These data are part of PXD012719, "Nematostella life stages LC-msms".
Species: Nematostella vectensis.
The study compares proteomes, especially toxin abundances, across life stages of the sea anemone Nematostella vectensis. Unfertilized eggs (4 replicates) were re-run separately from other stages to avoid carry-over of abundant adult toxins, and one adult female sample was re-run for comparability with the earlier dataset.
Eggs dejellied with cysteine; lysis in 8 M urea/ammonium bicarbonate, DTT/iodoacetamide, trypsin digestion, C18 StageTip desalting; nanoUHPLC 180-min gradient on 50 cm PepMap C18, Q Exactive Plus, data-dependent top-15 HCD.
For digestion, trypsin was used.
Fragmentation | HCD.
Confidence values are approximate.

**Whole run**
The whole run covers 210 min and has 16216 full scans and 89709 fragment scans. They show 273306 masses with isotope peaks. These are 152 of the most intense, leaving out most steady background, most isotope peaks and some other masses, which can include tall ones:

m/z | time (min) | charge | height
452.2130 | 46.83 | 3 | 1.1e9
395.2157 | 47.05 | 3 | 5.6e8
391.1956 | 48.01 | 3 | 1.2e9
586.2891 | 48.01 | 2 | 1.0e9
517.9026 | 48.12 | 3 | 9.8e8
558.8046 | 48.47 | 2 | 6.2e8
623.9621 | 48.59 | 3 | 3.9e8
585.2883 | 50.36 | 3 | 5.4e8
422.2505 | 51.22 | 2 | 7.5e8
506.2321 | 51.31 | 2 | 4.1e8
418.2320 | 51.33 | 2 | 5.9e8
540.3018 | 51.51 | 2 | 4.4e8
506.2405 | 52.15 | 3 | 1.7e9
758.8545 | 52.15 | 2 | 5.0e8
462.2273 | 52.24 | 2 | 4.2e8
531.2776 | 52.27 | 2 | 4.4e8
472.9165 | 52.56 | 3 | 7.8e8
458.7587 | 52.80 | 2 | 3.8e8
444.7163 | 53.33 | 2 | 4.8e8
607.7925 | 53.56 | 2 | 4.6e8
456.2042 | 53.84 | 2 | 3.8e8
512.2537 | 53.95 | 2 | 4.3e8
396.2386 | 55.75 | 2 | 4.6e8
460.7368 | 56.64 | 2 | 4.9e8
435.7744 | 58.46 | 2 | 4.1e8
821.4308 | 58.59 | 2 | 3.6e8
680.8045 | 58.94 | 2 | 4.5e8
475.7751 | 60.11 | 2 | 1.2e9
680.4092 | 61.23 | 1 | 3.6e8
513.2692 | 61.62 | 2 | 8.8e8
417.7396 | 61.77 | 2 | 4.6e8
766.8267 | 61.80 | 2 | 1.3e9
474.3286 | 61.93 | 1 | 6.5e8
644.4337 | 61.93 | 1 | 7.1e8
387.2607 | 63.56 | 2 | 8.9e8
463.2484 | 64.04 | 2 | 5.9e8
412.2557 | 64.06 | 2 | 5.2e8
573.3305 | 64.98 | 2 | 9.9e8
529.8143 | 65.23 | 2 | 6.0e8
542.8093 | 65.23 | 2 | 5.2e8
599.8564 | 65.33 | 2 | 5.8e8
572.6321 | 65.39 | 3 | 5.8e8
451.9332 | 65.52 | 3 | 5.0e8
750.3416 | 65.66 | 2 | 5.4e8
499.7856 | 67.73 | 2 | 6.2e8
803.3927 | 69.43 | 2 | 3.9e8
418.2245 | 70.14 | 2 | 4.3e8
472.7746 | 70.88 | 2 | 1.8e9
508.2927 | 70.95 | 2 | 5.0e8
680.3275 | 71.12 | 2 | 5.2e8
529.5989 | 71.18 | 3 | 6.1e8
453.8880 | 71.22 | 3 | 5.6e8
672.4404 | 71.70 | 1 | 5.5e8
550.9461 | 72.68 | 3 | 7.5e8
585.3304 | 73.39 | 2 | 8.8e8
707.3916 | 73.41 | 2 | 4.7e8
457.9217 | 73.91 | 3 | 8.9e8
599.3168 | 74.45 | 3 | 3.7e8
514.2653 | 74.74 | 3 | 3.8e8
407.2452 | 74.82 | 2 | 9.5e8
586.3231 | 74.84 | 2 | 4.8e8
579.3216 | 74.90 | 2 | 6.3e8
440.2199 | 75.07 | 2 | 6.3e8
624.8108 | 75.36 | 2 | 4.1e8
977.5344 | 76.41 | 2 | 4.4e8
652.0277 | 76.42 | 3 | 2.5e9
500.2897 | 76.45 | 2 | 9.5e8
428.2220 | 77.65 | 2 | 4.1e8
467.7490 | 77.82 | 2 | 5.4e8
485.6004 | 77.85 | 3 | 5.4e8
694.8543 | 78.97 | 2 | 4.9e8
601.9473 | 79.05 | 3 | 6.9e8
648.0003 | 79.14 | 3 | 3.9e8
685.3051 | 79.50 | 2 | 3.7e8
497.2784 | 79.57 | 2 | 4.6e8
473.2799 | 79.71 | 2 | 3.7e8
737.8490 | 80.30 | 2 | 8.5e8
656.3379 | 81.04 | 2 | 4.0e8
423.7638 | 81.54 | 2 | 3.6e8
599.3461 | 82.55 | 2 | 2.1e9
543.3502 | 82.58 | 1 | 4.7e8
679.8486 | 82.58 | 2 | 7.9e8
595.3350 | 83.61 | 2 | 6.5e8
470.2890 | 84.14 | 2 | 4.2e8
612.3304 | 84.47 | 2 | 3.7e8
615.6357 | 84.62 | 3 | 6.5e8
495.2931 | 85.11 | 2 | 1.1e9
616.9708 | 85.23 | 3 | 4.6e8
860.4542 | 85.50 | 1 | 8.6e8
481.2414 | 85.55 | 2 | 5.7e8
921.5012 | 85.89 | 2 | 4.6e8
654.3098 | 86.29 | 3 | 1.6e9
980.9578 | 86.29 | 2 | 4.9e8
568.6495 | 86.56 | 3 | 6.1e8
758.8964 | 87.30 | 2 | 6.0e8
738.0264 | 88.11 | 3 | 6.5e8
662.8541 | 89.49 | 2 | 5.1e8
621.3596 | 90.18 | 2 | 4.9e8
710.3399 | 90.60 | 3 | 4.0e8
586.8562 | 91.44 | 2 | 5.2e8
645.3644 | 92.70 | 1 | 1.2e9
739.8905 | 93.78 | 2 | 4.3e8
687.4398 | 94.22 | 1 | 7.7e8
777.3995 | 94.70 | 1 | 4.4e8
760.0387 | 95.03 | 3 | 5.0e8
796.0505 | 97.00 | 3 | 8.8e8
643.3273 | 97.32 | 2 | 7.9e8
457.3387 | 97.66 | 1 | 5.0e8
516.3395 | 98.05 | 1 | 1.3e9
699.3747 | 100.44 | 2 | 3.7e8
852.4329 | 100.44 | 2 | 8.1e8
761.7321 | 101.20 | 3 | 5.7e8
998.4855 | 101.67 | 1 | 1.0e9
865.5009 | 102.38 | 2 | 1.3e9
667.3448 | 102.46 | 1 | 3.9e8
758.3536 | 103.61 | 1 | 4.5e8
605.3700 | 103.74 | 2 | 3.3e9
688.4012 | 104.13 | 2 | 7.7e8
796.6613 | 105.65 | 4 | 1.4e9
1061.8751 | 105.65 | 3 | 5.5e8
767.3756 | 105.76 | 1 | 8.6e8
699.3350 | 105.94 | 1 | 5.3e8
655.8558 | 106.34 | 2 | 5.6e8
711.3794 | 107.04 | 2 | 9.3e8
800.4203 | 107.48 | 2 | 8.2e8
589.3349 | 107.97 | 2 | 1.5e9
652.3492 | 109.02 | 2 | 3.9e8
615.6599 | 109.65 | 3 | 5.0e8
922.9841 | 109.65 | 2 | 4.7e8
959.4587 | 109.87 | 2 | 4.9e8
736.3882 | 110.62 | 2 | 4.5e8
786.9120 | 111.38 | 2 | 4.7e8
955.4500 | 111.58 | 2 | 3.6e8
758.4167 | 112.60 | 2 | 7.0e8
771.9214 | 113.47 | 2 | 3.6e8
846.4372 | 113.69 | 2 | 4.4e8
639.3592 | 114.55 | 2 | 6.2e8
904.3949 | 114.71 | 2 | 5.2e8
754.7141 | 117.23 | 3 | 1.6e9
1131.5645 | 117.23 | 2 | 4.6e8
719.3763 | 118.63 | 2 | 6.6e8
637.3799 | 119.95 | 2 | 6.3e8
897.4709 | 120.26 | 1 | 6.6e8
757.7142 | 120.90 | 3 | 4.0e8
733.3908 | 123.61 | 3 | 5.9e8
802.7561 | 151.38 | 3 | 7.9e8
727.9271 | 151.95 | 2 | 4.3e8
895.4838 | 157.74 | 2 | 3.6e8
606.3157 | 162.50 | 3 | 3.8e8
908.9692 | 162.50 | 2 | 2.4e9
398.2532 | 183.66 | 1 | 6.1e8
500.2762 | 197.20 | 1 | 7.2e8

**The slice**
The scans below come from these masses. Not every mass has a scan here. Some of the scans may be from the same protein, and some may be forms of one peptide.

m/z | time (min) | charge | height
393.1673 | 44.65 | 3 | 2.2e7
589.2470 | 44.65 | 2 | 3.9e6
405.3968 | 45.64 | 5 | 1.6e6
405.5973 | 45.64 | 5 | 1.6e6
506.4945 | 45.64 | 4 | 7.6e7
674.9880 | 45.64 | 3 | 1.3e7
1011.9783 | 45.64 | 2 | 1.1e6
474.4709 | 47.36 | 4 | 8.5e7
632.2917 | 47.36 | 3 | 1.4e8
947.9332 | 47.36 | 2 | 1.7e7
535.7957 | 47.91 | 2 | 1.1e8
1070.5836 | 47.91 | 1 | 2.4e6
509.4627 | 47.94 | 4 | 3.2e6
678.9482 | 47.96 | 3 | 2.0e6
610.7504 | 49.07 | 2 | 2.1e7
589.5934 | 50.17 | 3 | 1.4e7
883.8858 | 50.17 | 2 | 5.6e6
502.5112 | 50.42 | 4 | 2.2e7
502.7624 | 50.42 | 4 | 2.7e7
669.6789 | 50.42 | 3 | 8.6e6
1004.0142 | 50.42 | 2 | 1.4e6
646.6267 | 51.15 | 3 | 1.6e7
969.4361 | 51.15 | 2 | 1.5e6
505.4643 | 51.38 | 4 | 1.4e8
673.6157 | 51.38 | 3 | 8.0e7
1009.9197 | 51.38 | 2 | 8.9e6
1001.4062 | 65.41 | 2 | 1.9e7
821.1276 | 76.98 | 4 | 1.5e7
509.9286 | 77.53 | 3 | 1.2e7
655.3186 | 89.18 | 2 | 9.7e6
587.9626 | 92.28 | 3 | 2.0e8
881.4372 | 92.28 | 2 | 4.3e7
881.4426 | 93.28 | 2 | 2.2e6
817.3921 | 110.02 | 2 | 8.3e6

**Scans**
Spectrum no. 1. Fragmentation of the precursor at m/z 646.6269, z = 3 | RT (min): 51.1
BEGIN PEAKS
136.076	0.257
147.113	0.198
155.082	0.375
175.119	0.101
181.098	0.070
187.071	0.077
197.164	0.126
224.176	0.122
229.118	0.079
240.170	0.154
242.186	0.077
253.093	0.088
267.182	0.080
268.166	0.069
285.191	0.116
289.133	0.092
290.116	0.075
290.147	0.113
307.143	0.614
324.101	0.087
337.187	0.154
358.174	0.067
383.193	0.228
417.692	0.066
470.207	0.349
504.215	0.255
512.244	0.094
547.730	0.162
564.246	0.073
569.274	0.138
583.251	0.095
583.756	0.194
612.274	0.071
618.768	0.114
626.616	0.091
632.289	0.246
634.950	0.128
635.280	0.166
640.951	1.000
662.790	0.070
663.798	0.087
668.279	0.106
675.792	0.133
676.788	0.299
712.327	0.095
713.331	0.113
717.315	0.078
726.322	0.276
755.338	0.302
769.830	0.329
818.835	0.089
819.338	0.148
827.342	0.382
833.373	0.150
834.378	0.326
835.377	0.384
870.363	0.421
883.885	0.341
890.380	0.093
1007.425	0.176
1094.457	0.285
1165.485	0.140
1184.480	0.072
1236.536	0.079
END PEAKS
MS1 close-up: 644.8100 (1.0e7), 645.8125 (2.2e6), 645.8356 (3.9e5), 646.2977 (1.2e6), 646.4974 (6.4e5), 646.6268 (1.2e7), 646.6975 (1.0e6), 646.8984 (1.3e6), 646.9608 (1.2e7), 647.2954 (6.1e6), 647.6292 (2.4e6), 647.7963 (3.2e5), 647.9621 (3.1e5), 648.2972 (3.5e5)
Fragment matches: imm. Y at 136.076 | y1 at 147.113 | internal-GE at 187.071 | internal-LD at 229.118 | internal-HD at 253.093 | b2-H2O at 267.182 | b2-NH3 at 268.166 | b2 at 285.191 | y2-H2O at 289.133 | y2-NH3 at 290.116 | y2 at 307.143 | internal-YC[+57.0215] at 324.101 | internal-TNAA at 358.174 | b3-NH3 at 383.193 | y3 at 470.207 | y8²⁺ at 504.215 | y9²⁺ at 547.730 | y4 at 569.274 | y10²⁺ at 583.251 | b11-NH3²⁺ at 583.756 | y11²⁺ at 618.768 | prec-NH3³⁺ at 640.951 | y12²⁺ at 675.792 | b13-NH3²⁺ at 676.788 | y13-H2O²⁺ at 717.315 | y6 at 755.338 | y14²⁺ at 769.830 | y15-NH3²⁺ at 818.835 | y15-NH3²⁺+i at 819.338 | y15²⁺ at 827.342 | y7 at 870.363 | y16²⁺ at 883.885 | y8 at 1007.425 | y9 at 1094.457 | y10 at 1165.485 | y11 at 1236.536
Sequence: [+43.0058]-KLDSTNAASHDGEVYC[+57.0215]K
Estimated probability: 90%

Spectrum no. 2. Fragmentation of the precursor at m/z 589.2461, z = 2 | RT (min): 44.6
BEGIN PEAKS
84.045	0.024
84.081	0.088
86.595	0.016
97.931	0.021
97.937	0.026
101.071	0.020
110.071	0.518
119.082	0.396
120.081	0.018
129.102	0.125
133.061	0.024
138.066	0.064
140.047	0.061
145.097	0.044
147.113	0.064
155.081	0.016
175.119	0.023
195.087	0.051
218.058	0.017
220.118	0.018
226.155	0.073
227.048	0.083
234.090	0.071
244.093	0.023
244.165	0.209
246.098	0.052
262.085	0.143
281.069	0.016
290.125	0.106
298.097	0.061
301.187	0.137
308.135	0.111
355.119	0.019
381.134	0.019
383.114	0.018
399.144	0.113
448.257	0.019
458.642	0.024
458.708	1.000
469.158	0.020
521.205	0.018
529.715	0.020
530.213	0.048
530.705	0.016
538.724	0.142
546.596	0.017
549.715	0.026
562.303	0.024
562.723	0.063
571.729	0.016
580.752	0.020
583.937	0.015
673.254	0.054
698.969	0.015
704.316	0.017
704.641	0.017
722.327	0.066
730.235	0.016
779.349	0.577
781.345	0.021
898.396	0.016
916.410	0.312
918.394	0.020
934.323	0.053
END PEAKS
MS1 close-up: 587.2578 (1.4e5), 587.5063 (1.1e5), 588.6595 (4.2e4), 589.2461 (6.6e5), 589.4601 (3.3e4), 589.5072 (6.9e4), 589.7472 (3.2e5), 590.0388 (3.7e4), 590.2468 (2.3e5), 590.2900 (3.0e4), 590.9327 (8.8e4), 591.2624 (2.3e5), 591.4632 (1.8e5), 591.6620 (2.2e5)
Fragment matches: imm. K-NH3 at 84.081 | imm. H at 110.071 | imm. F at 120.081 | y1-H2O at 129.102 | y1 at 147.113 | internal-GP at 155.081 | internal-HG at 195.087 | internal-GC[+57.0215] at 218.058 | y2-H2O at 226.155 | a2 at 234.090 | y2 at 244.165 | b2 at 262.085 | internal-C[+57.0215]H at 298.097 | y3 at 301.187 | internal-C[+57.0215]HG at 355.119 | b3-H2O at 381.134 | b3 at 399.144 | y4 at 448.257 | y8²⁺ at 458.708 | internal-HGC[+57.0215]N at 469.158 | y9-NH3²⁺ at 530.213 | y9²⁺ at 538.724 | y5 at 562.303 | y6 at 722.327 | b6 at 730.235 | y7 at 779.349 | y8 at 916.410 | b8 at 934.323
Sequence: TC[+57.0215]HGC[+57.0215]NFGPK
Estimated probability: 99%

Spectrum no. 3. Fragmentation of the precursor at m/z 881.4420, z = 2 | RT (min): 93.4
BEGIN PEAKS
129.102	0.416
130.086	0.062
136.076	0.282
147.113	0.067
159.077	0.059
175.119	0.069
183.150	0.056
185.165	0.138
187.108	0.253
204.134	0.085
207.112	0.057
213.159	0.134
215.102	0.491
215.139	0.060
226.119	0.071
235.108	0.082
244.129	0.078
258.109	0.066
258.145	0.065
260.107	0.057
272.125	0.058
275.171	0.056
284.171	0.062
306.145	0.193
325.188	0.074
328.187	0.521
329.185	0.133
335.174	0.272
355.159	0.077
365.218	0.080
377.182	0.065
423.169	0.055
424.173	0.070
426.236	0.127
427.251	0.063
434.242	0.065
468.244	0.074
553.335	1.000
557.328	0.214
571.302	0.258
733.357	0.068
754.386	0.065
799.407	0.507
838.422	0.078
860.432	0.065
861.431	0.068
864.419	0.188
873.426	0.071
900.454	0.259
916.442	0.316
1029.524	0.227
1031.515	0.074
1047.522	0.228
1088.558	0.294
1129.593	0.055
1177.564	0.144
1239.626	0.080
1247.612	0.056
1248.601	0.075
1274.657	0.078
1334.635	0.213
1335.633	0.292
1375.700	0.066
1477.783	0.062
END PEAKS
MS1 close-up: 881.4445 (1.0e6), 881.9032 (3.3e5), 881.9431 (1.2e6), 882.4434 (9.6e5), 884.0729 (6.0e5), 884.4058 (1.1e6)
Fragment matches: y1-H2O at 129.102 | y1-NH3 at 130.086 | imm. Y at 136.076 | y1 at 147.113 | a2 at 207.112 | b2 at 235.108 | y2 at 284.171 | b3 at 306.145 | b4 at 377.182 | b7 at 733.357 | y8 at 916.442 | y9 at 1029.524 | b11 at 1031.515 | y11-NH3 at 1239.626
Sequence: AYAAEQVLGAGFNWHK
Estimated probability: 99%

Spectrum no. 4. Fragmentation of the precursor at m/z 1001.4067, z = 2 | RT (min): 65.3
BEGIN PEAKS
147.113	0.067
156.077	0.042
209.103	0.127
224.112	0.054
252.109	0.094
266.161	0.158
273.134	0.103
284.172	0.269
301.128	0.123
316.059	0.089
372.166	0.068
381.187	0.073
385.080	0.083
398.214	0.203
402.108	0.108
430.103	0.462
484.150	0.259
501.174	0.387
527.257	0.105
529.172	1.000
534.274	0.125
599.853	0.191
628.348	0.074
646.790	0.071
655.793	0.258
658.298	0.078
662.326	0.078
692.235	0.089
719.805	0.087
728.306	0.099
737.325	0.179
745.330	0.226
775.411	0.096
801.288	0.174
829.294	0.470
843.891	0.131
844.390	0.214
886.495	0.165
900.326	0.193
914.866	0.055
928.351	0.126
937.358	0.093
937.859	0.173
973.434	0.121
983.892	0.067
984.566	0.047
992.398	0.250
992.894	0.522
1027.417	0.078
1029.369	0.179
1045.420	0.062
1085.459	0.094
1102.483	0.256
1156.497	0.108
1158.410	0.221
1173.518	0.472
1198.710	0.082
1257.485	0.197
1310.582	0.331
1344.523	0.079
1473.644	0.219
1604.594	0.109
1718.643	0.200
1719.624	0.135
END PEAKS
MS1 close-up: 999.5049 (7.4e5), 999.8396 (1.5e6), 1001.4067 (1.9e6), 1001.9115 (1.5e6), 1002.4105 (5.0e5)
Fragment matches: y1 at 147.113 | internal-HA at 209.103 | internal-NH-CO at 224.112 | internal-NH at 252.109 | y2-H2O at 266.161 | internal-YH-CO at 273.134 | y2 at 284.172 | internal-YH at 301.128 | b3 at 316.059 | internal-YHA at 372.166 | y3-NH3 at 381.187 | y3 at 398.214 | a4 at 402.108 | b4 at 430.103 | a5 at 501.174 | y4 at 527.257 | b5 at 529.172 | y11-H2O²⁺ at 646.790 | y11²⁺ at 655.793 | y5 at 658.298 | b6 at 692.235 | y6-NH3 at 728.306 | y12²⁺ at 737.325 | y6 at 745.330 | b7 at 829.294 | y7 at 844.390 | b8 at 900.326 | b16²⁺ at 928.351 | y8 at 973.434 | prec-H2O²⁺ at 992.398 | prec-NH3²⁺ at 992.894 | b9 at 1029.369 | y9-NH3 at 1085.459 | y9 at 1102.483 | y10-NH3 at 1156.497 | b10 at 1158.410 | y10 at 1173.518 | b11 at 1257.485 | y11 at 1310.582 | b12 at 1344.523 | y12 at 1473.644 | b14 at 1604.594 | b15 at 1718.643
Sequence: C[+39.9949]GDNVYHAEEVSMENHK
Estimated probability: 70%

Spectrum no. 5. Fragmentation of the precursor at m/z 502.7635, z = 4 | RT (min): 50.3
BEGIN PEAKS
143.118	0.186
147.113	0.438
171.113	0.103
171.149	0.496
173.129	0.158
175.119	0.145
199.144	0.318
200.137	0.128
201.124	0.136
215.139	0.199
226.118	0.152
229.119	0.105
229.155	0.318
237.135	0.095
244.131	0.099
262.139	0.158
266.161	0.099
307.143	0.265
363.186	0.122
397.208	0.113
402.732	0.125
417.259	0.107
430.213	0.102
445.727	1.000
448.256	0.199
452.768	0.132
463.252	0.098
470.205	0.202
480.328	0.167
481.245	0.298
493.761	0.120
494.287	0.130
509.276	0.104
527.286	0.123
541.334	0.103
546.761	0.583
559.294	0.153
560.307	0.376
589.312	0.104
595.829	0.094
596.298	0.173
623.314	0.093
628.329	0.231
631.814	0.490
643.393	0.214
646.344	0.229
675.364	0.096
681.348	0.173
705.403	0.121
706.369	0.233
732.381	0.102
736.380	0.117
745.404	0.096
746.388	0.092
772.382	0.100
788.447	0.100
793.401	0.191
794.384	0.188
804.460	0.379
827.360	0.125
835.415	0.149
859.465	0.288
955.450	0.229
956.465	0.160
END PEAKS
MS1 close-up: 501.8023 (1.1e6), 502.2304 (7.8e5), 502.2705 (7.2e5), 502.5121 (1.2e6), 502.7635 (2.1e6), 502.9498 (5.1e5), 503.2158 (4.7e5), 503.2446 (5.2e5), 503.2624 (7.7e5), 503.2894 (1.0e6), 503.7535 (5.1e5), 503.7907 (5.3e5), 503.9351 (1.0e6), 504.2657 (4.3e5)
Fragment matches: y1 at 147.113 | y2 at 307.143 | y3 at 470.205 | b5-H2O at 527.286 | y8²⁺ at 546.761 | y9²⁺ at 596.298 | b6-H2O at 628.329 | y10²⁺ at 631.814 | b6 at 646.344 | y11²⁺ at 681.348 | b7 at 745.404 | y6 at 827.360 | y7 at 955.450
Sequence: KLDSTTVAVHKDEIYC[+57.0215]K picked at isotope +1
Estimated probability: 99%

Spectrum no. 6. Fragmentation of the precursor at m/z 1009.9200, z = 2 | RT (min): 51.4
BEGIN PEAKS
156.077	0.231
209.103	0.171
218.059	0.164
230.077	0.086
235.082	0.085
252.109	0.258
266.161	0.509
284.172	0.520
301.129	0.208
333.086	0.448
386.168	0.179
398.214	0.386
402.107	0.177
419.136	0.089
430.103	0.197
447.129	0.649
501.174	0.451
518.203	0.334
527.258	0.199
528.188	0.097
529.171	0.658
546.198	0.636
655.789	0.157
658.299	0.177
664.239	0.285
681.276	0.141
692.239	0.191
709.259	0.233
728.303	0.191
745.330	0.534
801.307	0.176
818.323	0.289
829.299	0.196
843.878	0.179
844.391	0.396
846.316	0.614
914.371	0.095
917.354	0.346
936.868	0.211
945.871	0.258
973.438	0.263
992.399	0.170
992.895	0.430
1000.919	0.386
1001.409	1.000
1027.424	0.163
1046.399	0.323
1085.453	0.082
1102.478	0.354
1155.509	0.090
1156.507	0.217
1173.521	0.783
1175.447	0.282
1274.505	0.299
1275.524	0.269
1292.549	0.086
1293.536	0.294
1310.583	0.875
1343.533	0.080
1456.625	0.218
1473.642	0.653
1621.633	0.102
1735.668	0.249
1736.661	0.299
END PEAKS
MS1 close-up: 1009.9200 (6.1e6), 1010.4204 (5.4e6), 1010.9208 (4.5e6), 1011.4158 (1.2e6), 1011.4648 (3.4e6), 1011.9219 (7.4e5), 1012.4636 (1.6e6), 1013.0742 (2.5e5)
Fragment matches: internal-HA at 209.103 | b2 at 218.059 | internal-DN at 230.077 | internal-NH at 252.109 | y2-H2O at 266.161 | y2 at 284.172 | internal-YH at 301.129 | b3 at 333.086 | internal-GDNV at 386.168 | y3 at 398.214 | a4 at 419.136 | b4-NH3 at 430.103 | b4 at 447.129 | a5 at 518.203 | y4 at 527.258 | b5-H2O at 528.188 | b5-NH3 at 529.171 | b5 at 546.198 | y11²⁺ at 655.789 | y5 at 658.299 | b12²⁺ at 681.276 | b6-NH3 at 692.239 | b6 at 709.259 | y6-NH3 at 728.303 | y6 at 745.330 | a7 at 818.323 | b7-NH3 at 829.299 | y14²⁺ at 843.878 | y7 at 844.391 | b7 at 846.316 | b8 at 917.354 | b16²⁺ at 936.868 | y8 at 973.438 | prec-H2O²⁺ at 1000.919 | prec-NH3²⁺ at 1001.409 | b9 at 1046.399 | y9-NH3 at 1085.453 | y9 at 1102.478 | y10-H2O at 1155.509 | y10 at 1173.521 | b10 at 1175.447 | b11 at 1274.505 | y11 at 1310.583 | b12-H2O at 1343.533 | y12-NH3 at 1456.625 | y12 at 1473.642 | b14 at 1621.633 | b15 at 1735.668 | b15+i at 1736.661
Sequence: C[+57.0215]GDNVYHAEEVSMENHK
Estimated probability: 99%

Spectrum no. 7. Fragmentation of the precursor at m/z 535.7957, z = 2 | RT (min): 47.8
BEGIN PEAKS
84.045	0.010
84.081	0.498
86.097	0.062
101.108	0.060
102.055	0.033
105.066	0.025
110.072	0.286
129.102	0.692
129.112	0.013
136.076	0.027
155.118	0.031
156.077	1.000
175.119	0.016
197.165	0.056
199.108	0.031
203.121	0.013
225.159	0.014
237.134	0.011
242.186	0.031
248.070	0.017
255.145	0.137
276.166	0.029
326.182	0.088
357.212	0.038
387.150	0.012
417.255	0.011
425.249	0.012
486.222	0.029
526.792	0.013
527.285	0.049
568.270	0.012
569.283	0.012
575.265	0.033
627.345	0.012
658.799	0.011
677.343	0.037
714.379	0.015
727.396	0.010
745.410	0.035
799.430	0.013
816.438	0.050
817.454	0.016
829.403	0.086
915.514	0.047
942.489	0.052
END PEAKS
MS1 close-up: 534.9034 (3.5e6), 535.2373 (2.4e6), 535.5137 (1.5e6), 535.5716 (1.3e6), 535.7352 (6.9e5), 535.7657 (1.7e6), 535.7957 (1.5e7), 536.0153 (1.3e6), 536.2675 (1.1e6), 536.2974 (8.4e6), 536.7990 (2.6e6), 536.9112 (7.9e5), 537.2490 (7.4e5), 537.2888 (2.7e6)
Fragment matches: imm. K-NH3 at 84.081 | imm. L/I at 86.097 | a1 at 101.108 | imm. H at 110.072 | y1 at 156.077 | b2-NH3 at 225.159 | y2-H2O at 237.134 | b2 at 242.186 | y2 at 255.145 | y3 at 326.182 | b3 at 357.212 | y4 at 425.249 | prec-H2O²⁺ at 526.792 | prec-NH3²⁺ at 527.285 | y6 at 627.345 | y7 at 714.379 | b7-H2O at 727.396 | b7 at 745.410 | b8 at 816.438 | y8 at 829.403 | b9 at 915.514 | y9 at 942.489
Sequence: KLDSTTVAVH
Estimated probability: 99%

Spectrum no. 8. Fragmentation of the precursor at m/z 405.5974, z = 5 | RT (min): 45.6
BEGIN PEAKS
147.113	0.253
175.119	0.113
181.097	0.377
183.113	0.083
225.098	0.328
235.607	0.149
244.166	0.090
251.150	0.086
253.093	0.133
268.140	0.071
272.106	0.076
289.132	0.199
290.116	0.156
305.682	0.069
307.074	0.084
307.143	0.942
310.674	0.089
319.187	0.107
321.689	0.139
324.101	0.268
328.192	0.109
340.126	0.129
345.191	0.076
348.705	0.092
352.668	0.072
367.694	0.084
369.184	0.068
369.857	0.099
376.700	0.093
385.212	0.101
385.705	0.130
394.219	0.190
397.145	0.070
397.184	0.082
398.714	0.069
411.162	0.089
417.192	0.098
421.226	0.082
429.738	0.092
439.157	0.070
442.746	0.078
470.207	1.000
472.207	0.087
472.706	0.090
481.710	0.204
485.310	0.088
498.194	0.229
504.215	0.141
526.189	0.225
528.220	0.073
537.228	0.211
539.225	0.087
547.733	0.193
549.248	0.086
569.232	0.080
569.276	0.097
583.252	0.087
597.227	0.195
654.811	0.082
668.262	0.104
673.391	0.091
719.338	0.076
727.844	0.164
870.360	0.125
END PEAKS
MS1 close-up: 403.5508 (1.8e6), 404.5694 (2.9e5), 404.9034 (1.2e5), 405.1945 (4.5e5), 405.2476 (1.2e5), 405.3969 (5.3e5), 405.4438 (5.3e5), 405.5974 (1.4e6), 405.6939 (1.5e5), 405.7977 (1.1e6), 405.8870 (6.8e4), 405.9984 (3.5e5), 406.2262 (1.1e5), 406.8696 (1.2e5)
Fragment matches: y1 at 147.113 | internal-SH at 225.098 | y3²⁺ at 235.607 | internal-HD at 253.093 | y2-H2O at 289.132 | y2-NH3 at 290.116 | y2 at 307.143 | internal-YC[+57.0215] at 324.101 | b6-H2O²⁺ at 328.192 | internal-SHD at 340.126 | b7-H2O²⁺ at 385.212 | b7-NH3²⁺ at 385.705 | b7²⁺ at 394.219 | internal-SHDG at 397.145 | internal-ASHD at 411.162 | b8-NH3²⁺ at 421.226 | b8²⁺ at 429.738 | internal-HDGE at 439.157 | y3 at 470.207 | b4 at 485.310 | y8²⁺ at 504.215 | y9-NH3²⁺ at 539.225 | y9²⁺ at 547.733 | y4 at 569.276 | y10²⁺ at 583.252 | b13-NH3²⁺ at 654.811 | b6 at 673.391 | b14-NH3²⁺ at 719.338 | b14²⁺ at 727.844 | y7 at 870.360
Sequence: KKLDSTNAASHDGEVYC[+57.0215]K picked at isotope +1
Estimated probability: 99%

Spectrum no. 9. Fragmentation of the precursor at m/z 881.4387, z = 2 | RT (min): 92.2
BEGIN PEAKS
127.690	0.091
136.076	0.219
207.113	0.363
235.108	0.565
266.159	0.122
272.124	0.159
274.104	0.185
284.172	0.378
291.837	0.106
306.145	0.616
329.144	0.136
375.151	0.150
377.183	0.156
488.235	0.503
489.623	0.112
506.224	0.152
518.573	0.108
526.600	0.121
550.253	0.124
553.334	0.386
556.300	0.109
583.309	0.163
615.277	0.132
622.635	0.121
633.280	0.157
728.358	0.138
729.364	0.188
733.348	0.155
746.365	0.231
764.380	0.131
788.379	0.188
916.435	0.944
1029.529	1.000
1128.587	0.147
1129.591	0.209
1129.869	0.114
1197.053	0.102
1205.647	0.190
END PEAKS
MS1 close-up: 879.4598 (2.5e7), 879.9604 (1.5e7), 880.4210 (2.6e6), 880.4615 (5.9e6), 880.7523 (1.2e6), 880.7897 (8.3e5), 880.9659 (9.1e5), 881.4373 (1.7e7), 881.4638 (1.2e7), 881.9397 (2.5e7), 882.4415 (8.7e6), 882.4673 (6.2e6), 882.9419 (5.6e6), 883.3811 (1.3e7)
Same precursor as scan 3. Recurring here: that scan's b2, b3, b4, b7, y2, y8 and y9.
Fragment matches: imm. Y at 136.076 | a2 at 207.113 | b2 at 235.108 | y2-H2O at 266.159 | internal-AAE at 272.124 | y2 at 284.172 | b3 at 306.145 | internal-AEQ at 329.144 | b4 at 377.183 | b5 at 506.224 | b7 at 733.348 | y14²⁺ at 764.380 | y6 at 788.379 | y8 at 916.435 | y9 at 1029.529 | y10 at 1128.587
Sequence: AYAAEQVLGAGFNWHK
Estimated probability: 99%

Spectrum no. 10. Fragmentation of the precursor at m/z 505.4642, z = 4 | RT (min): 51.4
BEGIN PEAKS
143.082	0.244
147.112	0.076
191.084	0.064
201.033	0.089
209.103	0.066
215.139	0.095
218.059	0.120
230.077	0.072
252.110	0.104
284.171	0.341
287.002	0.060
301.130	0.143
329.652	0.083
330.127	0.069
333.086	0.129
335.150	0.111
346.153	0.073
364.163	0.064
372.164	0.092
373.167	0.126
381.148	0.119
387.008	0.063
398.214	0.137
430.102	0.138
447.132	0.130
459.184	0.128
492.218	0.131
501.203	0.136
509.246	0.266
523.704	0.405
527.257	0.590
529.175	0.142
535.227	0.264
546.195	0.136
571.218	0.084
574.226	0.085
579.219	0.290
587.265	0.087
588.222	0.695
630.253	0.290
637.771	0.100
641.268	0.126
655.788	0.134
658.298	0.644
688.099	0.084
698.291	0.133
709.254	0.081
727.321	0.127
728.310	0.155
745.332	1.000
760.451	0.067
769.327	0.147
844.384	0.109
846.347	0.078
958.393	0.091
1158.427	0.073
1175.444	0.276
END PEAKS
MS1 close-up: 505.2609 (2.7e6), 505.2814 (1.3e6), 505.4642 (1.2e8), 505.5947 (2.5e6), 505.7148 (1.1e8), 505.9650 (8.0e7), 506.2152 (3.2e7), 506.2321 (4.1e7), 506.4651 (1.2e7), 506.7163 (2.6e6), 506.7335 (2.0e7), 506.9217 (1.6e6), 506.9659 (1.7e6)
Same neutral mass as scan 6, at another charge and at about the same time. Shared peaks include that scan's b10, y2, y3, y4, y5, y6, y7 and y11²⁺.
Fragment matches: y1 at 147.112 | internal-HA at 209.103 | b2 at 218.059 | internal-DN at 230.077 | internal-NH at 252.110 | y2 at 284.171 | internal-YH at 301.130 | y5²⁺ at 329.652 | internal-AEE at 330.127 | b3 at 333.086 | y6-H2O²⁺ at 364.163 | internal-YHA at 372.164 | y6²⁺ at 373.167 | y3 at 398.214 | b4-NH3 at 430.102 | b4 at 447.132 | b8²⁺ at 459.184 | prec-NH3⁴⁺ at 501.203 | y4-H2O at 509.246 | b9²⁺ at 523.704 | y4 at 527.257 | b5-NH3 at 529.175 | b5 at 546.195 | b10-H2O²⁺ at 579.219 | y10²⁺ at 587.265 | b10²⁺ at 588.222 | b11²⁺ at 637.771 | y5-NH3 at 641.268 | y11²⁺ at 655.788 | y5 at 658.298 | b6 at 709.254 | y6-H2O at 727.321 | y6-NH3 at 728.310 | y6 at 745.332 | y7 at 844.384 | b10-NH3 at 1158.427 | b10 at 1175.444
Sequence: C[+57.0215]GDNVYHAEEVSMENHK
Estimated probability: 99%

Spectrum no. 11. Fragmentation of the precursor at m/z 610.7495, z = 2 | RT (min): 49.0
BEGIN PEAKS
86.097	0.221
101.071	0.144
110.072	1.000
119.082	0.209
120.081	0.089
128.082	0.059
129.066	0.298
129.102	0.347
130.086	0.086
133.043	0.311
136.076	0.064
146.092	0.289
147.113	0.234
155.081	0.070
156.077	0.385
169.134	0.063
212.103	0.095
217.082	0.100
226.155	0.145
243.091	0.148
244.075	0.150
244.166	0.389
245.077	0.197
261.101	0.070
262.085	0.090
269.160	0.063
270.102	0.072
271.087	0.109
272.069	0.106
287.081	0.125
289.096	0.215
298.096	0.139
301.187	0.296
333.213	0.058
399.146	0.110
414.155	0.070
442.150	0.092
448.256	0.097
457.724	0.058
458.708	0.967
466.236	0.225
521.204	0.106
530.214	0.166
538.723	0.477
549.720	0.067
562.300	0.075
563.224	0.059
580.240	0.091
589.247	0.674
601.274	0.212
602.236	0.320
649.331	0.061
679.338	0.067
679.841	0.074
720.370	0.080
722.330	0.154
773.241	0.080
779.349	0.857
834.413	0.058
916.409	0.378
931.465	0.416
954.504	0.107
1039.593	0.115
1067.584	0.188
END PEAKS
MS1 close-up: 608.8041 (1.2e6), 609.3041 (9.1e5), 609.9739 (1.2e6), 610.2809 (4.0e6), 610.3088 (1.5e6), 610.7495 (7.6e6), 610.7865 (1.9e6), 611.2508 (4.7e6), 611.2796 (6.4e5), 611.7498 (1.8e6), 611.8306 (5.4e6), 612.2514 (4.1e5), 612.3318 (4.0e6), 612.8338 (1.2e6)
Against scan 2, the neutral mass is about 43.01 Da heavier. Shared peaks include scan 2's y3, y4, y5, y6, y7, y8, y8²⁺ and y9²⁺. Moved by the same mass: that scan's b3 to 442.150, b6 to 773.241.
Fragment matches: imm. H at 110.072 | imm. F at 120.081 | y1-H2O at 129.102 | y1-NH3 at 130.086 | imm. C(cam) at 133.043 | y1 at 147.113 | internal-GP at 155.081 | y2-H2O at 226.155 | y2 at 244.166 | internal-C[+57.0215]H-CO at 270.102 | b2-H2O at 287.081 | internal-C[+57.0215]H at 298.096 | y3 at 301.187 | a3 at 414.155 | b3 at 442.150 | y4 at 448.256 | y8²⁺ at 458.708 | y9-NH3²⁺ at 530.214 | y9²⁺ at 538.723 | y5 at 562.300 | prec-NH3²⁺ at 602.236 | y6 at 722.330 | b6 at 773.241 | y7 at 779.349 | y8 at 916.409
Sequence: [+43.0058]-TC[+57.0215]HGC[+57.0215]NFGPK
Estimated probability: 90%

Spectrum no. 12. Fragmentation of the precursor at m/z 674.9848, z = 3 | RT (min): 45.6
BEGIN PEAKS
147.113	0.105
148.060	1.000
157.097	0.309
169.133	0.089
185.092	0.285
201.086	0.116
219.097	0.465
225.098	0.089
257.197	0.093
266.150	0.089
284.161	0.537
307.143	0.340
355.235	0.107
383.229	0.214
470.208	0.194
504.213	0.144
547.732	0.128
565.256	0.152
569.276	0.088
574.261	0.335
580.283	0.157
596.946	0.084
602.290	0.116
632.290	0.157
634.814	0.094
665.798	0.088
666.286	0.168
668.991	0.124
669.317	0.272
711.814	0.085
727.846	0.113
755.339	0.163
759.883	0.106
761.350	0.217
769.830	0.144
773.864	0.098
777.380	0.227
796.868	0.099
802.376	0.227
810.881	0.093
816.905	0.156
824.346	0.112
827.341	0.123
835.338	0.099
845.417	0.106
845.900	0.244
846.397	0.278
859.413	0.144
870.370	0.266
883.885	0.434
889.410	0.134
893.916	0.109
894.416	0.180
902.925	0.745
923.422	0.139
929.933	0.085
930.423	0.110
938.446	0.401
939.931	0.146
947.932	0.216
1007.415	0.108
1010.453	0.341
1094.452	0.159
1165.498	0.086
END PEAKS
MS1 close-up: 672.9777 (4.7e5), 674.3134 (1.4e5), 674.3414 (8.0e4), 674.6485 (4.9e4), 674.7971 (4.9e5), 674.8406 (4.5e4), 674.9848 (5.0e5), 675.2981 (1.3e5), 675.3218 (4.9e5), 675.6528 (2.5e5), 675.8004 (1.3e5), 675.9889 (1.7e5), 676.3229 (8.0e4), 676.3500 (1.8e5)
Against scan 1, this peptide measures about 85.07 Da heavier. Shared peaks include scan 1's y8, y8²⁺, y9, y9²⁺, y10, y14²⁺, y15²⁺ and y16²⁺.
Fragment matches: y1 at 147.113 | b2 at 257.197 | y2 at 307.143 | y3 at 470.208 | y8²⁺ at 504.213 | y9²⁺ at 547.732 | y4 at 569.276 | y17³⁺ at 632.290 | b12²⁺ at 634.814 | prec-H2O³⁺ at 668.991 | prec-NH3³⁺ at 669.317 | b14²⁺ at 727.846 | y6 at 755.339 | y14²⁺ at 769.830 | b15²⁺ at 777.380 | y15²⁺ at 827.341 | y7 at 870.370 | y16²⁺ at 883.885 | b17-NH3²⁺ at 930.423 | y17²⁺ at 947.932 | y8 at 1007.415 | y9 at 1094.452 | y10 at 1165.498
Sequence: KKLDSTNAASHDGEVYC[+57.0215]K
Estimated probability: 90%

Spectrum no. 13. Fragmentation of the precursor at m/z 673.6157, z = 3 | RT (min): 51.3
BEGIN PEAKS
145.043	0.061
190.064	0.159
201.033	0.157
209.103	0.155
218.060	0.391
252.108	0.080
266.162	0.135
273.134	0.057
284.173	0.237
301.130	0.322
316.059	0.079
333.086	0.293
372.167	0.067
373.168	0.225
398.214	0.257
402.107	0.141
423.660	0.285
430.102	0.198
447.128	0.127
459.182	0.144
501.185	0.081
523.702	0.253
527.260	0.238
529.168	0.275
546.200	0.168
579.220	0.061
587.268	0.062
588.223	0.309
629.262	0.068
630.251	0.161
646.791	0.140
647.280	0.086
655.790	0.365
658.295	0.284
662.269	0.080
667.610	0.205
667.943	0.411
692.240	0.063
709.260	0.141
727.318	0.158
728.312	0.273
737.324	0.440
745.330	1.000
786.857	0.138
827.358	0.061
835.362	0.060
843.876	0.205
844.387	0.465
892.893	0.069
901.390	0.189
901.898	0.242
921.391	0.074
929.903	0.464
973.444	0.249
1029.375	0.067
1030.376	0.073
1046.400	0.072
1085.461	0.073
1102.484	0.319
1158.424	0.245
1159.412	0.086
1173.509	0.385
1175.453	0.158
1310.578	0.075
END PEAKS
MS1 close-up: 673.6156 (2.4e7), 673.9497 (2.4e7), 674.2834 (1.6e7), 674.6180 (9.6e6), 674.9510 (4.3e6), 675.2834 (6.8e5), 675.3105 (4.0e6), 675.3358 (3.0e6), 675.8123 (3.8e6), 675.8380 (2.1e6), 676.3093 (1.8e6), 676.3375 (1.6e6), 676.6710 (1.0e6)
The same neutral mass as scan 6, at another charge and at about the same time. Shared peaks include scan 6's y6, y7, y8, y9, y10, y11, y11²⁺ and y14²⁺.
Fragment matches: a2 at 190.064 | internal-HA at 209.103 | b2 at 218.060 | internal-NH at 252.108 | y2-H2O at 266.162 | internal-YH-CO at 273.134 | y2 at 284.173 | internal-YH at 301.130 | b3 at 333.086 | internal-YHA at 372.167 | y6²⁺ at 373.168 | y3 at 398.214 | b7²⁺ at 423.660 | b4-NH3 at 430.102 | b4 at 447.128 | b8²⁺ at 459.182 | b9²⁺ at 523.702 | y4 at 527.260 | b5-NH3 at 529.168 | b5 at 546.200 | b10-H2O²⁺ at 579.220 | y10²⁺ at 587.268 | b10²⁺ at 588.223 | y11-H2O²⁺ at 646.791 | y11-NH3²⁺ at 647.280 | y11²⁺ at 655.790 | y5 at 658.295 | prec-H2O³⁺ at 667.610 | prec-NH3³⁺ at 667.943 | b6-NH3 at 692.240 | b6 at 709.260 | y6-H2O at 727.318 | y6-NH3 at 728.312 | y12²⁺ at 737.324 | y6 at 745.330 | y13²⁺ at 786.857 | y7-NH3 at 827.358 | y14-NH3²⁺ at 835.362 | y14²⁺ at 843.876 | y7 at 844.387 | y15²⁺ at 901.390 | y15²⁺+i at 901.898 | y16-NH3²⁺ at 921.391 | y16²⁺ at 929.903 | y8 at 973.444 | b9-NH3 at 1029.375 | b9-NH3+i at 1030.376 | b9 at 1046.400 | y9-NH3 at 1085.461 | y9 at 1102.484 | b10-NH3 at 1158.424 | y10 at 1173.509 | b10 at 1175.453 | y11 at 1310.578
Sequence: C[+57.0215]GDNVYHAEEVSMENHK
Estimated probability: 99%

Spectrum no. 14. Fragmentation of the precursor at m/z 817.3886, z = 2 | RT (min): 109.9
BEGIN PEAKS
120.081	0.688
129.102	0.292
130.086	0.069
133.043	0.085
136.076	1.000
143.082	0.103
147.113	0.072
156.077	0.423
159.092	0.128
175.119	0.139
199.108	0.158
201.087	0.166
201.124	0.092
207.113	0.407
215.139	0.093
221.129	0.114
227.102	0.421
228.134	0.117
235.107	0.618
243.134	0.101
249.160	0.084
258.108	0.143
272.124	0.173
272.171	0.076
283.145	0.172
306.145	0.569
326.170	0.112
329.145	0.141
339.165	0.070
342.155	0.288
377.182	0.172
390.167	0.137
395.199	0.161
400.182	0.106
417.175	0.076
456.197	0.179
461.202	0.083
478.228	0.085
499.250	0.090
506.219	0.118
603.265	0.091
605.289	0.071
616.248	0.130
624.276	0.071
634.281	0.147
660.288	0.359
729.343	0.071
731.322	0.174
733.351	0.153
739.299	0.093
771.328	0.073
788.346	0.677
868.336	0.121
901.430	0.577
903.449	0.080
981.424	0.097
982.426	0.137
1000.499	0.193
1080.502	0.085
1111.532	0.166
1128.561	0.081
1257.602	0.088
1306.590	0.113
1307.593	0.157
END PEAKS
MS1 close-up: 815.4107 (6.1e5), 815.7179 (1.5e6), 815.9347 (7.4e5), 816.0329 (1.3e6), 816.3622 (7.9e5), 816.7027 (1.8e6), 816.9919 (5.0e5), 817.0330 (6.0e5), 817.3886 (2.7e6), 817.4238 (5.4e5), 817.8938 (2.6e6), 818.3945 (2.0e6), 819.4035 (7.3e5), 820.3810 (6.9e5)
Compared with scan 9, this peptide measures about 128.10 Da lighter. Shared peaks include scan 9's b2, b3, b4, b5 and b7. Shifted by that mass: that scan's y2 to 156.077 (y1 here), y6 to 660.288 (y5 here), y8 to 788.346 (y7 here), y9 to 901.430 (y8 here), y10 to 1000.499 (y9 here).
Fragment matches: imm. F at 120.081 | imm. Y at 136.076 | internal-AA at 143.082 | y1 at 156.077 | imm. W at 159.092 | internal-AE at 201.087 | a2 at 207.113 | internal-QV at 228.134 | b2 at 235.107 | internal-EQ at 258.108 | internal-AAE at 272.124 | b3 at 306.145 | internal-AEQ at 329.145 | y2 at 342.155 | b4 at 377.182 | internal-AAEQ at 400.182 | y3 at 456.197 | a5 at 478.228 | b5 at 506.219 | y4 at 603.265 | b6 at 634.281 | y5 at 660.288 | y6 at 731.322 | b7 at 733.351 | y7-NH3 at 771.328 | y7 at 788.346 | y8 at 901.430 | b9 at 903.449 | y9 at 1000.499 | y10-NH3 at 1111.532 | y10 at 1128.561 | y11 at 1257.602
Sequence: AYAAEQVLGAGFNWH
Estimated probability: 99%

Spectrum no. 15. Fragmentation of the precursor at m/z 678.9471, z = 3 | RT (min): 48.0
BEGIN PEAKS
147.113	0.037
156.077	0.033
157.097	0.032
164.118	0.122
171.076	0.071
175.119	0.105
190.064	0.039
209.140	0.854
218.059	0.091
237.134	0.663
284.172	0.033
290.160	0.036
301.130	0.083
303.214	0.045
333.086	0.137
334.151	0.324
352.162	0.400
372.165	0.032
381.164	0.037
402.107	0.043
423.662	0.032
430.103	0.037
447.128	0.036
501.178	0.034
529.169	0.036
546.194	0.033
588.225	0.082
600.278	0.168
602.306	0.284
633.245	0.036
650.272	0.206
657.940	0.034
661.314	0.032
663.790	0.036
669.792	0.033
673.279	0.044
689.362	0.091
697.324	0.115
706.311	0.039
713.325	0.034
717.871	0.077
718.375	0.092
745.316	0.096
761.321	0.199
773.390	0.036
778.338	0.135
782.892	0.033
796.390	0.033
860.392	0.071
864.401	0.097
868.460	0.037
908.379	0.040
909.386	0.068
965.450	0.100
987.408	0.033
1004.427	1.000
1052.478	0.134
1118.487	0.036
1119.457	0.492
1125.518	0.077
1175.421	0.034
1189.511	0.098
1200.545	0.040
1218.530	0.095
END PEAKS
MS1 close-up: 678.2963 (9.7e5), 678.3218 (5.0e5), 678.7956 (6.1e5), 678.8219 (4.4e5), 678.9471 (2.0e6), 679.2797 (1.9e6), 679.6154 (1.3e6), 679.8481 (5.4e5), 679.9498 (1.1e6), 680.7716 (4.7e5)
Compared with scan 10, the neutral mass is about 15.99 Da heavier. Recurring here: scan 10's b2, b3, b4, b5, b10, b10²⁺, y1 and y2. Shifted by that mass, divided by the ion's charge: that scan's y6 to 761.321, y6²⁺ to 381.164, y7 to 860.392, y11²⁺ to 663.790.
Fragment matches: y1 at 147.113 | a2 at 190.064 | b2 at 218.059 | y2 at 284.172 | b3 at 333.086 | y6-H2O²⁺ at 372.165 | y6²⁺ at 381.164 | b7²⁺ at 423.662 | b4-NH3 at 430.103 | b4 at 447.128 | b5-NH3 at 529.169 | b5 at 546.194 | b10²⁺ at 588.225 | y11²⁺ at 663.790 | prec-NH3³⁺ at 673.279 | y6-CH4SO at 697.324 | y12-CH4SO²⁺ at 713.325 | y12²⁺ at 745.316 | y6 at 761.321 | y7-CH4SO at 796.390 | y7 at 860.392 | y15²⁺ at 909.386 | y9 at 1118.487 | y10-CH4SO at 1125.518 | b10 at 1175.421 | y10 at 1189.511
Sequence: C[+57.0215]GDNVYHAEEVSM[+15.9949]ENHK
Estimated probability: 99%

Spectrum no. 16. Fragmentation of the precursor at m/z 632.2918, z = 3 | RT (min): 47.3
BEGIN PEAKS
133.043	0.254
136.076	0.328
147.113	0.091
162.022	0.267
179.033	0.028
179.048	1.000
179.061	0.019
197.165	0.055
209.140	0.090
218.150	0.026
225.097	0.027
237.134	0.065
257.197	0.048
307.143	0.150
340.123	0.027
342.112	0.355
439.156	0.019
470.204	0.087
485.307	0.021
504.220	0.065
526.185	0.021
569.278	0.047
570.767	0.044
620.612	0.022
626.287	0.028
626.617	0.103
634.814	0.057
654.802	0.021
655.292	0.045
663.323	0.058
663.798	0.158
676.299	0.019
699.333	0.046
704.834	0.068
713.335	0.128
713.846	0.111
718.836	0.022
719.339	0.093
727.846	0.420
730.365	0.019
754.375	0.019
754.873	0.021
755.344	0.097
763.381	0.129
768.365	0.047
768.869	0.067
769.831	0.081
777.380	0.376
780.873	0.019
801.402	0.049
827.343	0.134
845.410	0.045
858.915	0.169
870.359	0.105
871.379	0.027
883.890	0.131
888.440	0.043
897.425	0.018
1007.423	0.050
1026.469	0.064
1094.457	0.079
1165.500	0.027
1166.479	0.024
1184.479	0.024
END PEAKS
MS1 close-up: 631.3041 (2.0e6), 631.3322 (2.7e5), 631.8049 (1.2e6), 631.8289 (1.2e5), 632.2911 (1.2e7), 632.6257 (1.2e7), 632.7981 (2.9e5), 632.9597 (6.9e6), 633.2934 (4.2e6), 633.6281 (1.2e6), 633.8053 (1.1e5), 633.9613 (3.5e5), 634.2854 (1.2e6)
Against scan 1, the neutral mass is about 43.01 Da lighter. Shared peaks include scan 1's y7, y8, y8²⁺, y9, y10, y14²⁺, y15²⁺ and y16²⁺.
Fragment matches: imm. C(cam) at 133.043 | imm. Y at 136.076 | y1 at 147.113 | y2 at 307.143 | internal-SHD at 340.123 | internal-HDGE at 439.156 | y3 at 470.204 | y8²⁺ at 504.220 | y4 at 569.278 | b11²⁺ at 570.767 | prec-H2O³⁺ at 626.287 | prec-NH3³⁺ at 626.617 | b13-H2O²⁺ at 654.802 | b13-NH3²⁺ at 655.292 | b13²⁺ at 663.798 | b14-NH3²⁺ at 704.834 | b14²⁺ at 713.335 | b7 at 730.365 | y6 at 755.344 | y14²⁺ at 769.831 | b8 at 801.402 | y15²⁺ at 827.343 | y7 at 870.359 | y16²⁺ at 883.890 | b9 at 888.440 | y8 at 1007.423 | y9 at 1094.457 | y10 at 1165.500
Sequence: KLDSTNAASHDGEVYC[+57.0215]K
Estimated probability: 99%

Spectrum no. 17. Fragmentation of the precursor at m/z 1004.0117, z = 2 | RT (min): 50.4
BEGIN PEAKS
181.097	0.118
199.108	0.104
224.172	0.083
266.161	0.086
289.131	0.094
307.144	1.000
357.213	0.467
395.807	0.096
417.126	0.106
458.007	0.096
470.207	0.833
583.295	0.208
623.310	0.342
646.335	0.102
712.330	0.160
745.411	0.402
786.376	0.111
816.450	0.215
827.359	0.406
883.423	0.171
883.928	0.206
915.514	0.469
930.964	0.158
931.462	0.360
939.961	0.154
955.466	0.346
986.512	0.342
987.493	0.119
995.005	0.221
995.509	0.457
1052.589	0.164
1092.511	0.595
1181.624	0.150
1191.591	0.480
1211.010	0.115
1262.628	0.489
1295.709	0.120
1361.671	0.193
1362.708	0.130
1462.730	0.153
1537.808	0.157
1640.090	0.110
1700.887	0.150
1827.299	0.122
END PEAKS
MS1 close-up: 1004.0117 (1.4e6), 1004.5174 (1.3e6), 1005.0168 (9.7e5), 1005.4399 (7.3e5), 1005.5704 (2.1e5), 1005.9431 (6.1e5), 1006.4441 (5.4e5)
Against scan 7, the neutral mass is about 936.43 Da heavier. Recurring here: that scan's b3, b7, b8 and b9. Moved by the same mass: scan 7's y1 to 1092.511 (y8 here), y2 to 1191.591 (y9 here), y3 to 1262.628 (y10 here), y4 to 1361.671 (y11 here).
Fragment matches: b2-H2O at 224.172 | internal-HK at 266.161 | y2-H2O at 289.131 | y2 at 307.144 | b3 at 357.213 | y3 at 470.207 | y4 at 583.295 | y10-NH3²⁺ at 623.310 | b6 at 646.335 | y5 at 712.330 | b7 at 745.411 | b8 at 816.450 | y6 at 827.359 | y15²⁺ at 883.423 | y15²⁺+i at 883.928 | b9 at 915.514 | b16²⁺ at 930.964 | y16-NH3²⁺ at 931.462 | y16²⁺ at 939.961 | y7 at 955.466 | prec-H2O²⁺ at 995.005 | prec-NH3²⁺ at 995.509 | b10 at 1052.589 | y8 at 1092.511 | y9 at 1191.591 | y10 at 1262.628 | b12 at 1295.709 | y11 at 1361.671 | y12 at 1462.730 | b14 at 1537.808 | b15 at 1700.887
Sequence: KLDSTTVAVHKDEIYC[+57.0215]K
Estimated probability: 99%

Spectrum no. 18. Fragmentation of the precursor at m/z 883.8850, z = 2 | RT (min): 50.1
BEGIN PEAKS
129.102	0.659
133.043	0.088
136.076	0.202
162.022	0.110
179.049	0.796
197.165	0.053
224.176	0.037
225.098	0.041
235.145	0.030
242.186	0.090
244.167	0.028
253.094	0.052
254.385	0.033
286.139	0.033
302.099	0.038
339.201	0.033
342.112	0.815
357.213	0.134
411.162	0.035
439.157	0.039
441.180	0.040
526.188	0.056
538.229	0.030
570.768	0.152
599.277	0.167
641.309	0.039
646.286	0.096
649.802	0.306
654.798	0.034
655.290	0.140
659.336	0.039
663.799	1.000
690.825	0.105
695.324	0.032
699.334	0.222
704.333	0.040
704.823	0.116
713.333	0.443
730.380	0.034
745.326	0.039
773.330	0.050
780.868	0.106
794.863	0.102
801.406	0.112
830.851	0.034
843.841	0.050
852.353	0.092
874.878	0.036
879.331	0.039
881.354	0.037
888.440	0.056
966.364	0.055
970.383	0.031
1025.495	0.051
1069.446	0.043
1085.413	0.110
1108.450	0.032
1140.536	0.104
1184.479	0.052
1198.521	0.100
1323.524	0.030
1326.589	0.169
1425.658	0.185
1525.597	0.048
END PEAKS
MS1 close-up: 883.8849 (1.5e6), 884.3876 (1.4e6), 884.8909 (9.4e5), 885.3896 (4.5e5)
Relative to scan 16, this peptide measures about 128.10 Da lighter. The peaks in common include that scan's b7, b8, b9, b11²⁺, b13²⁺ and b14²⁺. Moved by the same mass: scan 16's y2 to 179.049 (y1 here), y3 to 342.112 (y2 here), y4 to 441.180 (y3 here), y8 to 879.331 (y7 here), y9 to 966.364 (y8 here).
Fragment matches: imm. C(cam) at 133.043 | imm. Y at 136.076 | y1 at 179.049 | b2-H2O at 224.176 | internal-SH at 225.098 | b2 at 242.186 | internal-HD at 253.094 | internal-GEV at 286.139 | internal-DGE at 302.099 | b3-H2O at 339.201 | y2 at 342.112 | b3 at 357.213 | internal-ASHD at 411.162 | internal-HDGE at 439.157 | y3 at 441.180 | b11²⁺ at 570.768 | b12²⁺ at 599.277 | b13-H2O²⁺ at 654.798 | b13-NH3²⁺ at 655.290 | b6 at 659.336 | b13²⁺ at 663.799 | b14-H2O²⁺ at 704.333 | b14-NH3²⁺ at 704.823 | b14²⁺ at 713.333 | b7 at 730.380 | b15²⁺ at 794.863 | b8 at 801.406 | prec-H2O²⁺ at 874.878 | y7 at 879.331 | b9 at 888.440 | y8 at 966.364 | b10 at 1025.495 | y10 at 1108.450 | b11 at 1140.536 | y12 at 1323.524 | b13 at 1326.589 | b14 at 1425.658 | y14 at 1525.597
Sequence: KLDSTNAASHDGEVYC[+57.0215]
Estimated probability: 99%

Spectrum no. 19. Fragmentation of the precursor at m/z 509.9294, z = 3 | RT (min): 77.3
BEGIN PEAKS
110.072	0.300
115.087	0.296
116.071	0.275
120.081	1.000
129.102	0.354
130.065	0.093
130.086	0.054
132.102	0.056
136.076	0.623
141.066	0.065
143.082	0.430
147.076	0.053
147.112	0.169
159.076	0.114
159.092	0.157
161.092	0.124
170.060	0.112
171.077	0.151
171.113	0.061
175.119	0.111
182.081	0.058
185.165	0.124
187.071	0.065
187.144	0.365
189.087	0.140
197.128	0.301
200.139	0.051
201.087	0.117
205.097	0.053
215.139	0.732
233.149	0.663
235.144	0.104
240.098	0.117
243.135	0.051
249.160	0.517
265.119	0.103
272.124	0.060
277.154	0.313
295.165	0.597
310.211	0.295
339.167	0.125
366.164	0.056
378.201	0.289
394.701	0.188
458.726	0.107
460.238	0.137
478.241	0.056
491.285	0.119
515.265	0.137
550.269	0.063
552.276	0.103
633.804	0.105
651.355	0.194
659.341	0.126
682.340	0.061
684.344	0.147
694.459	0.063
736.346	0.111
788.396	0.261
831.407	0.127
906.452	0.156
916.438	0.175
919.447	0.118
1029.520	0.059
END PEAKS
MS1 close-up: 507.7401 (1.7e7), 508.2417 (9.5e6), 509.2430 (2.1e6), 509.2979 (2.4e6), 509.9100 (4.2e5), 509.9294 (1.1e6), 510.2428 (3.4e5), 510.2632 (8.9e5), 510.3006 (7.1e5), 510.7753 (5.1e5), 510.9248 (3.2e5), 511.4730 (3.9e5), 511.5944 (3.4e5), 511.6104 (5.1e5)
Relative to scan 9, the neutral mass is about 234.10 Da lighter. Shared peaks include scan 9's y6, y8 and y9. Moved by the same mass: scan 9's b4 to 143.082 (b2 here), b5 to 272.124 (b3 here).
Fragment matches: imm. H at 110.072 | a2 at 115.087 | imm. F at 120.081 | y1-H2O at 129.102 | y1-NH3 at 130.086 | b2 at 143.082 | y1 at 147.112 | imm. W at 159.092 | b3 at 272.124 | y6²⁺ at 394.701 | y8²⁺ at 458.726 | y9²⁺ at 515.265 | b7-H2O at 651.355 | b13-H2O²⁺ at 682.340 | y12-H2O²⁺ at 684.344 | y6 at 788.396 | y8 at 916.438 | y9 at 1029.520
Sequence: AAEQVLGAGFNWHK
Estimated probability: 75%

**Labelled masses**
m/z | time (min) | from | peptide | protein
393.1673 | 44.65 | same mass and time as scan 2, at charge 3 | TC[+57.0215]HGC[+57.0215]NFGPK | LIM zinc-binding domain-containing protein (A7SLW0)
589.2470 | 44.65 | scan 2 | TC[+57.0215]HGC[+57.0215]NFGPK | LIM zinc-binding domain-containing protein (A7SLW0)
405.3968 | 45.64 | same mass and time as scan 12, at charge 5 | KKLDSTNAASHDGEVYC[+57.0215]K | LIM zinc-binding domain-containing protein (A7SLW0)
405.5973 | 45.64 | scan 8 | KKLDSTNAASHDGEVYC[+57.0215]K picked at isotope +1 | LIM zinc-binding domain-containing protein (A7SLW0)
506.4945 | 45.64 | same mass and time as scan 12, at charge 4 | KKLDSTNAASHDGEVYC[+57.0215]K | LIM zinc-binding domain-containing protein (A7SLW0)
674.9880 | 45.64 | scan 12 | KKLDSTNAASHDGEVYC[+57.0215]K | LIM zinc-binding domain-containing protein (A7SLW0)
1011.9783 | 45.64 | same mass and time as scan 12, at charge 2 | KKLDSTNAASHDGEVYC[+57.0215]K | LIM zinc-binding domain-containing protein (A7SLW0)
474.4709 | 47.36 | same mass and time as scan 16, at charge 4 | KLDSTNAASHDGEVYC[+57.0215]K | LIM zinc-binding domain-containing protein (A7SLW0)
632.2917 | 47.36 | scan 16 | KLDSTNAASHDGEVYC[+57.0215]K | LIM zinc-binding domain-containing protein (A7SLW0)
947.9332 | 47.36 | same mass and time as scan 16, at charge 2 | KLDSTNAASHDGEVYC[+57.0215]K | LIM zinc-binding domain-containing protein (A7SLW0)
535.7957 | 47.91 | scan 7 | KLDSTTVAVH | LIM zinc-binding domain-containing protein (A7SLW0)
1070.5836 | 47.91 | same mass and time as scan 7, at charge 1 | KLDSTTVAVH | LIM zinc-binding domain-containing protein (A7SLW0)
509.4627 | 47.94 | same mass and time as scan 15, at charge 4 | C[+57.0215]GDNVYHAEEVSM[+15.9949]ENHK | LIM zinc-binding domain-containing protein (A7SLW0)
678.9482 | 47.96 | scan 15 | C[+57.0215]GDNVYHAEEVSM[+15.9949]ENHK | LIM zinc-binding domain-containing protein (A7SLW0)
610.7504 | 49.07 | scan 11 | [+43.0058]-TC[+57.0215]HGC[+57.0215]NFGPK | LIM zinc-binding domain-containing protein (A7SLW0)
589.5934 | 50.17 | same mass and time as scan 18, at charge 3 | KLDSTNAASHDGEVYC[+57.0215] | LIM zinc-binding domain-containing protein (A7SLW0)
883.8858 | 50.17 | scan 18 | KLDSTNAASHDGEVYC[+57.0215] | LIM zinc-binding domain-containing protein (A7SLW0)
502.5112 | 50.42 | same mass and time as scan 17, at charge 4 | KLDSTTVAVHKDEIYC[+57.0215]K | LIM zinc-binding domain-containing protein (A7SLW0)
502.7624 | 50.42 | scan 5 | KLDSTTVAVHKDEIYC[+57.0215]K picked at isotope +1 | LIM zinc-binding domain-containing protein (A7SLW0)
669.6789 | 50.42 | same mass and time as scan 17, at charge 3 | KLDSTTVAVHKDEIYC[+57.0215]K | LIM zinc-binding domain-containing protein (A7SLW0)
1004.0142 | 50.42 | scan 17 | KLDSTTVAVHKDEIYC[+57.0215]K | LIM zinc-binding domain-containing protein (A7SLW0)
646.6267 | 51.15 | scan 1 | [+43.0058]-KLDSTNAASHDGEVYC[+57.0215]K | LIM zinc-binding domain-containing protein (A7SLW0)
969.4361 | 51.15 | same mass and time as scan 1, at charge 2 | [+43.0058]-KLDSTNAASHDGEVYC[+57.0215]K | LIM zinc-binding domain-containing protein (A7SLW0)
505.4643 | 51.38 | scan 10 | C[+57.0215]GDNVYHAEEVSMENHK | LIM zinc-binding domain-containing protein (A7SLW0)
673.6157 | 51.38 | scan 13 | C[+57.0215]GDNVYHAEEVSMENHK | LIM zinc-binding domain-containing protein (A7SLW0)
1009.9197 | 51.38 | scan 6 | C[+57.0215]GDNVYHAEEVSMENHK | LIM zinc-binding domain-containing protein (A7SLW0)
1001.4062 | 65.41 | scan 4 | C[+39.9949]GDNVYHAEEVSMENHK (uncertain) | LIM zinc-binding domain-containing protein (A7SLW0), if the peptide is right
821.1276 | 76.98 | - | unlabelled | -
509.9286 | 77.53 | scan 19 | AAEQVLGAGFNWHK (uncertain) | LIM zinc-binding domain-containing protein (A7SLW0), if the peptide is right
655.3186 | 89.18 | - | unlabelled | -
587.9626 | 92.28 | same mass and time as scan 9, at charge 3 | AYAAEQVLGAGFNWHK | LIM zinc-binding domain-containing protein (A7SLW0)
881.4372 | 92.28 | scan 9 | AYAAEQVLGAGFNWHK | LIM zinc-binding domain-containing protein (A7SLW0)
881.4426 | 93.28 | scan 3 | AYAAEQVLGAGFNWHK | LIM zinc-binding domain-containing protein (A7SLW0)
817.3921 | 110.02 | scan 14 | AYAAEQVLGAGFNWH | LIM zinc-binding domain-containing protein (A7SLW0)

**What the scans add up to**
- Scans 1, 2, 3, 5, 6, 7, 8, 9, 10, 11, 12, 13, 14, 15, 16, 17 and 18: 9 peptides of LIM zinc-binding domain-containing protein (NEMVEDRAFT_v1g214299, A7SLW0). These scans cover residues 7-23, 36-63, 95-110 and 121-137 of its 162 residues. Scans 4 and 19 may belong here too.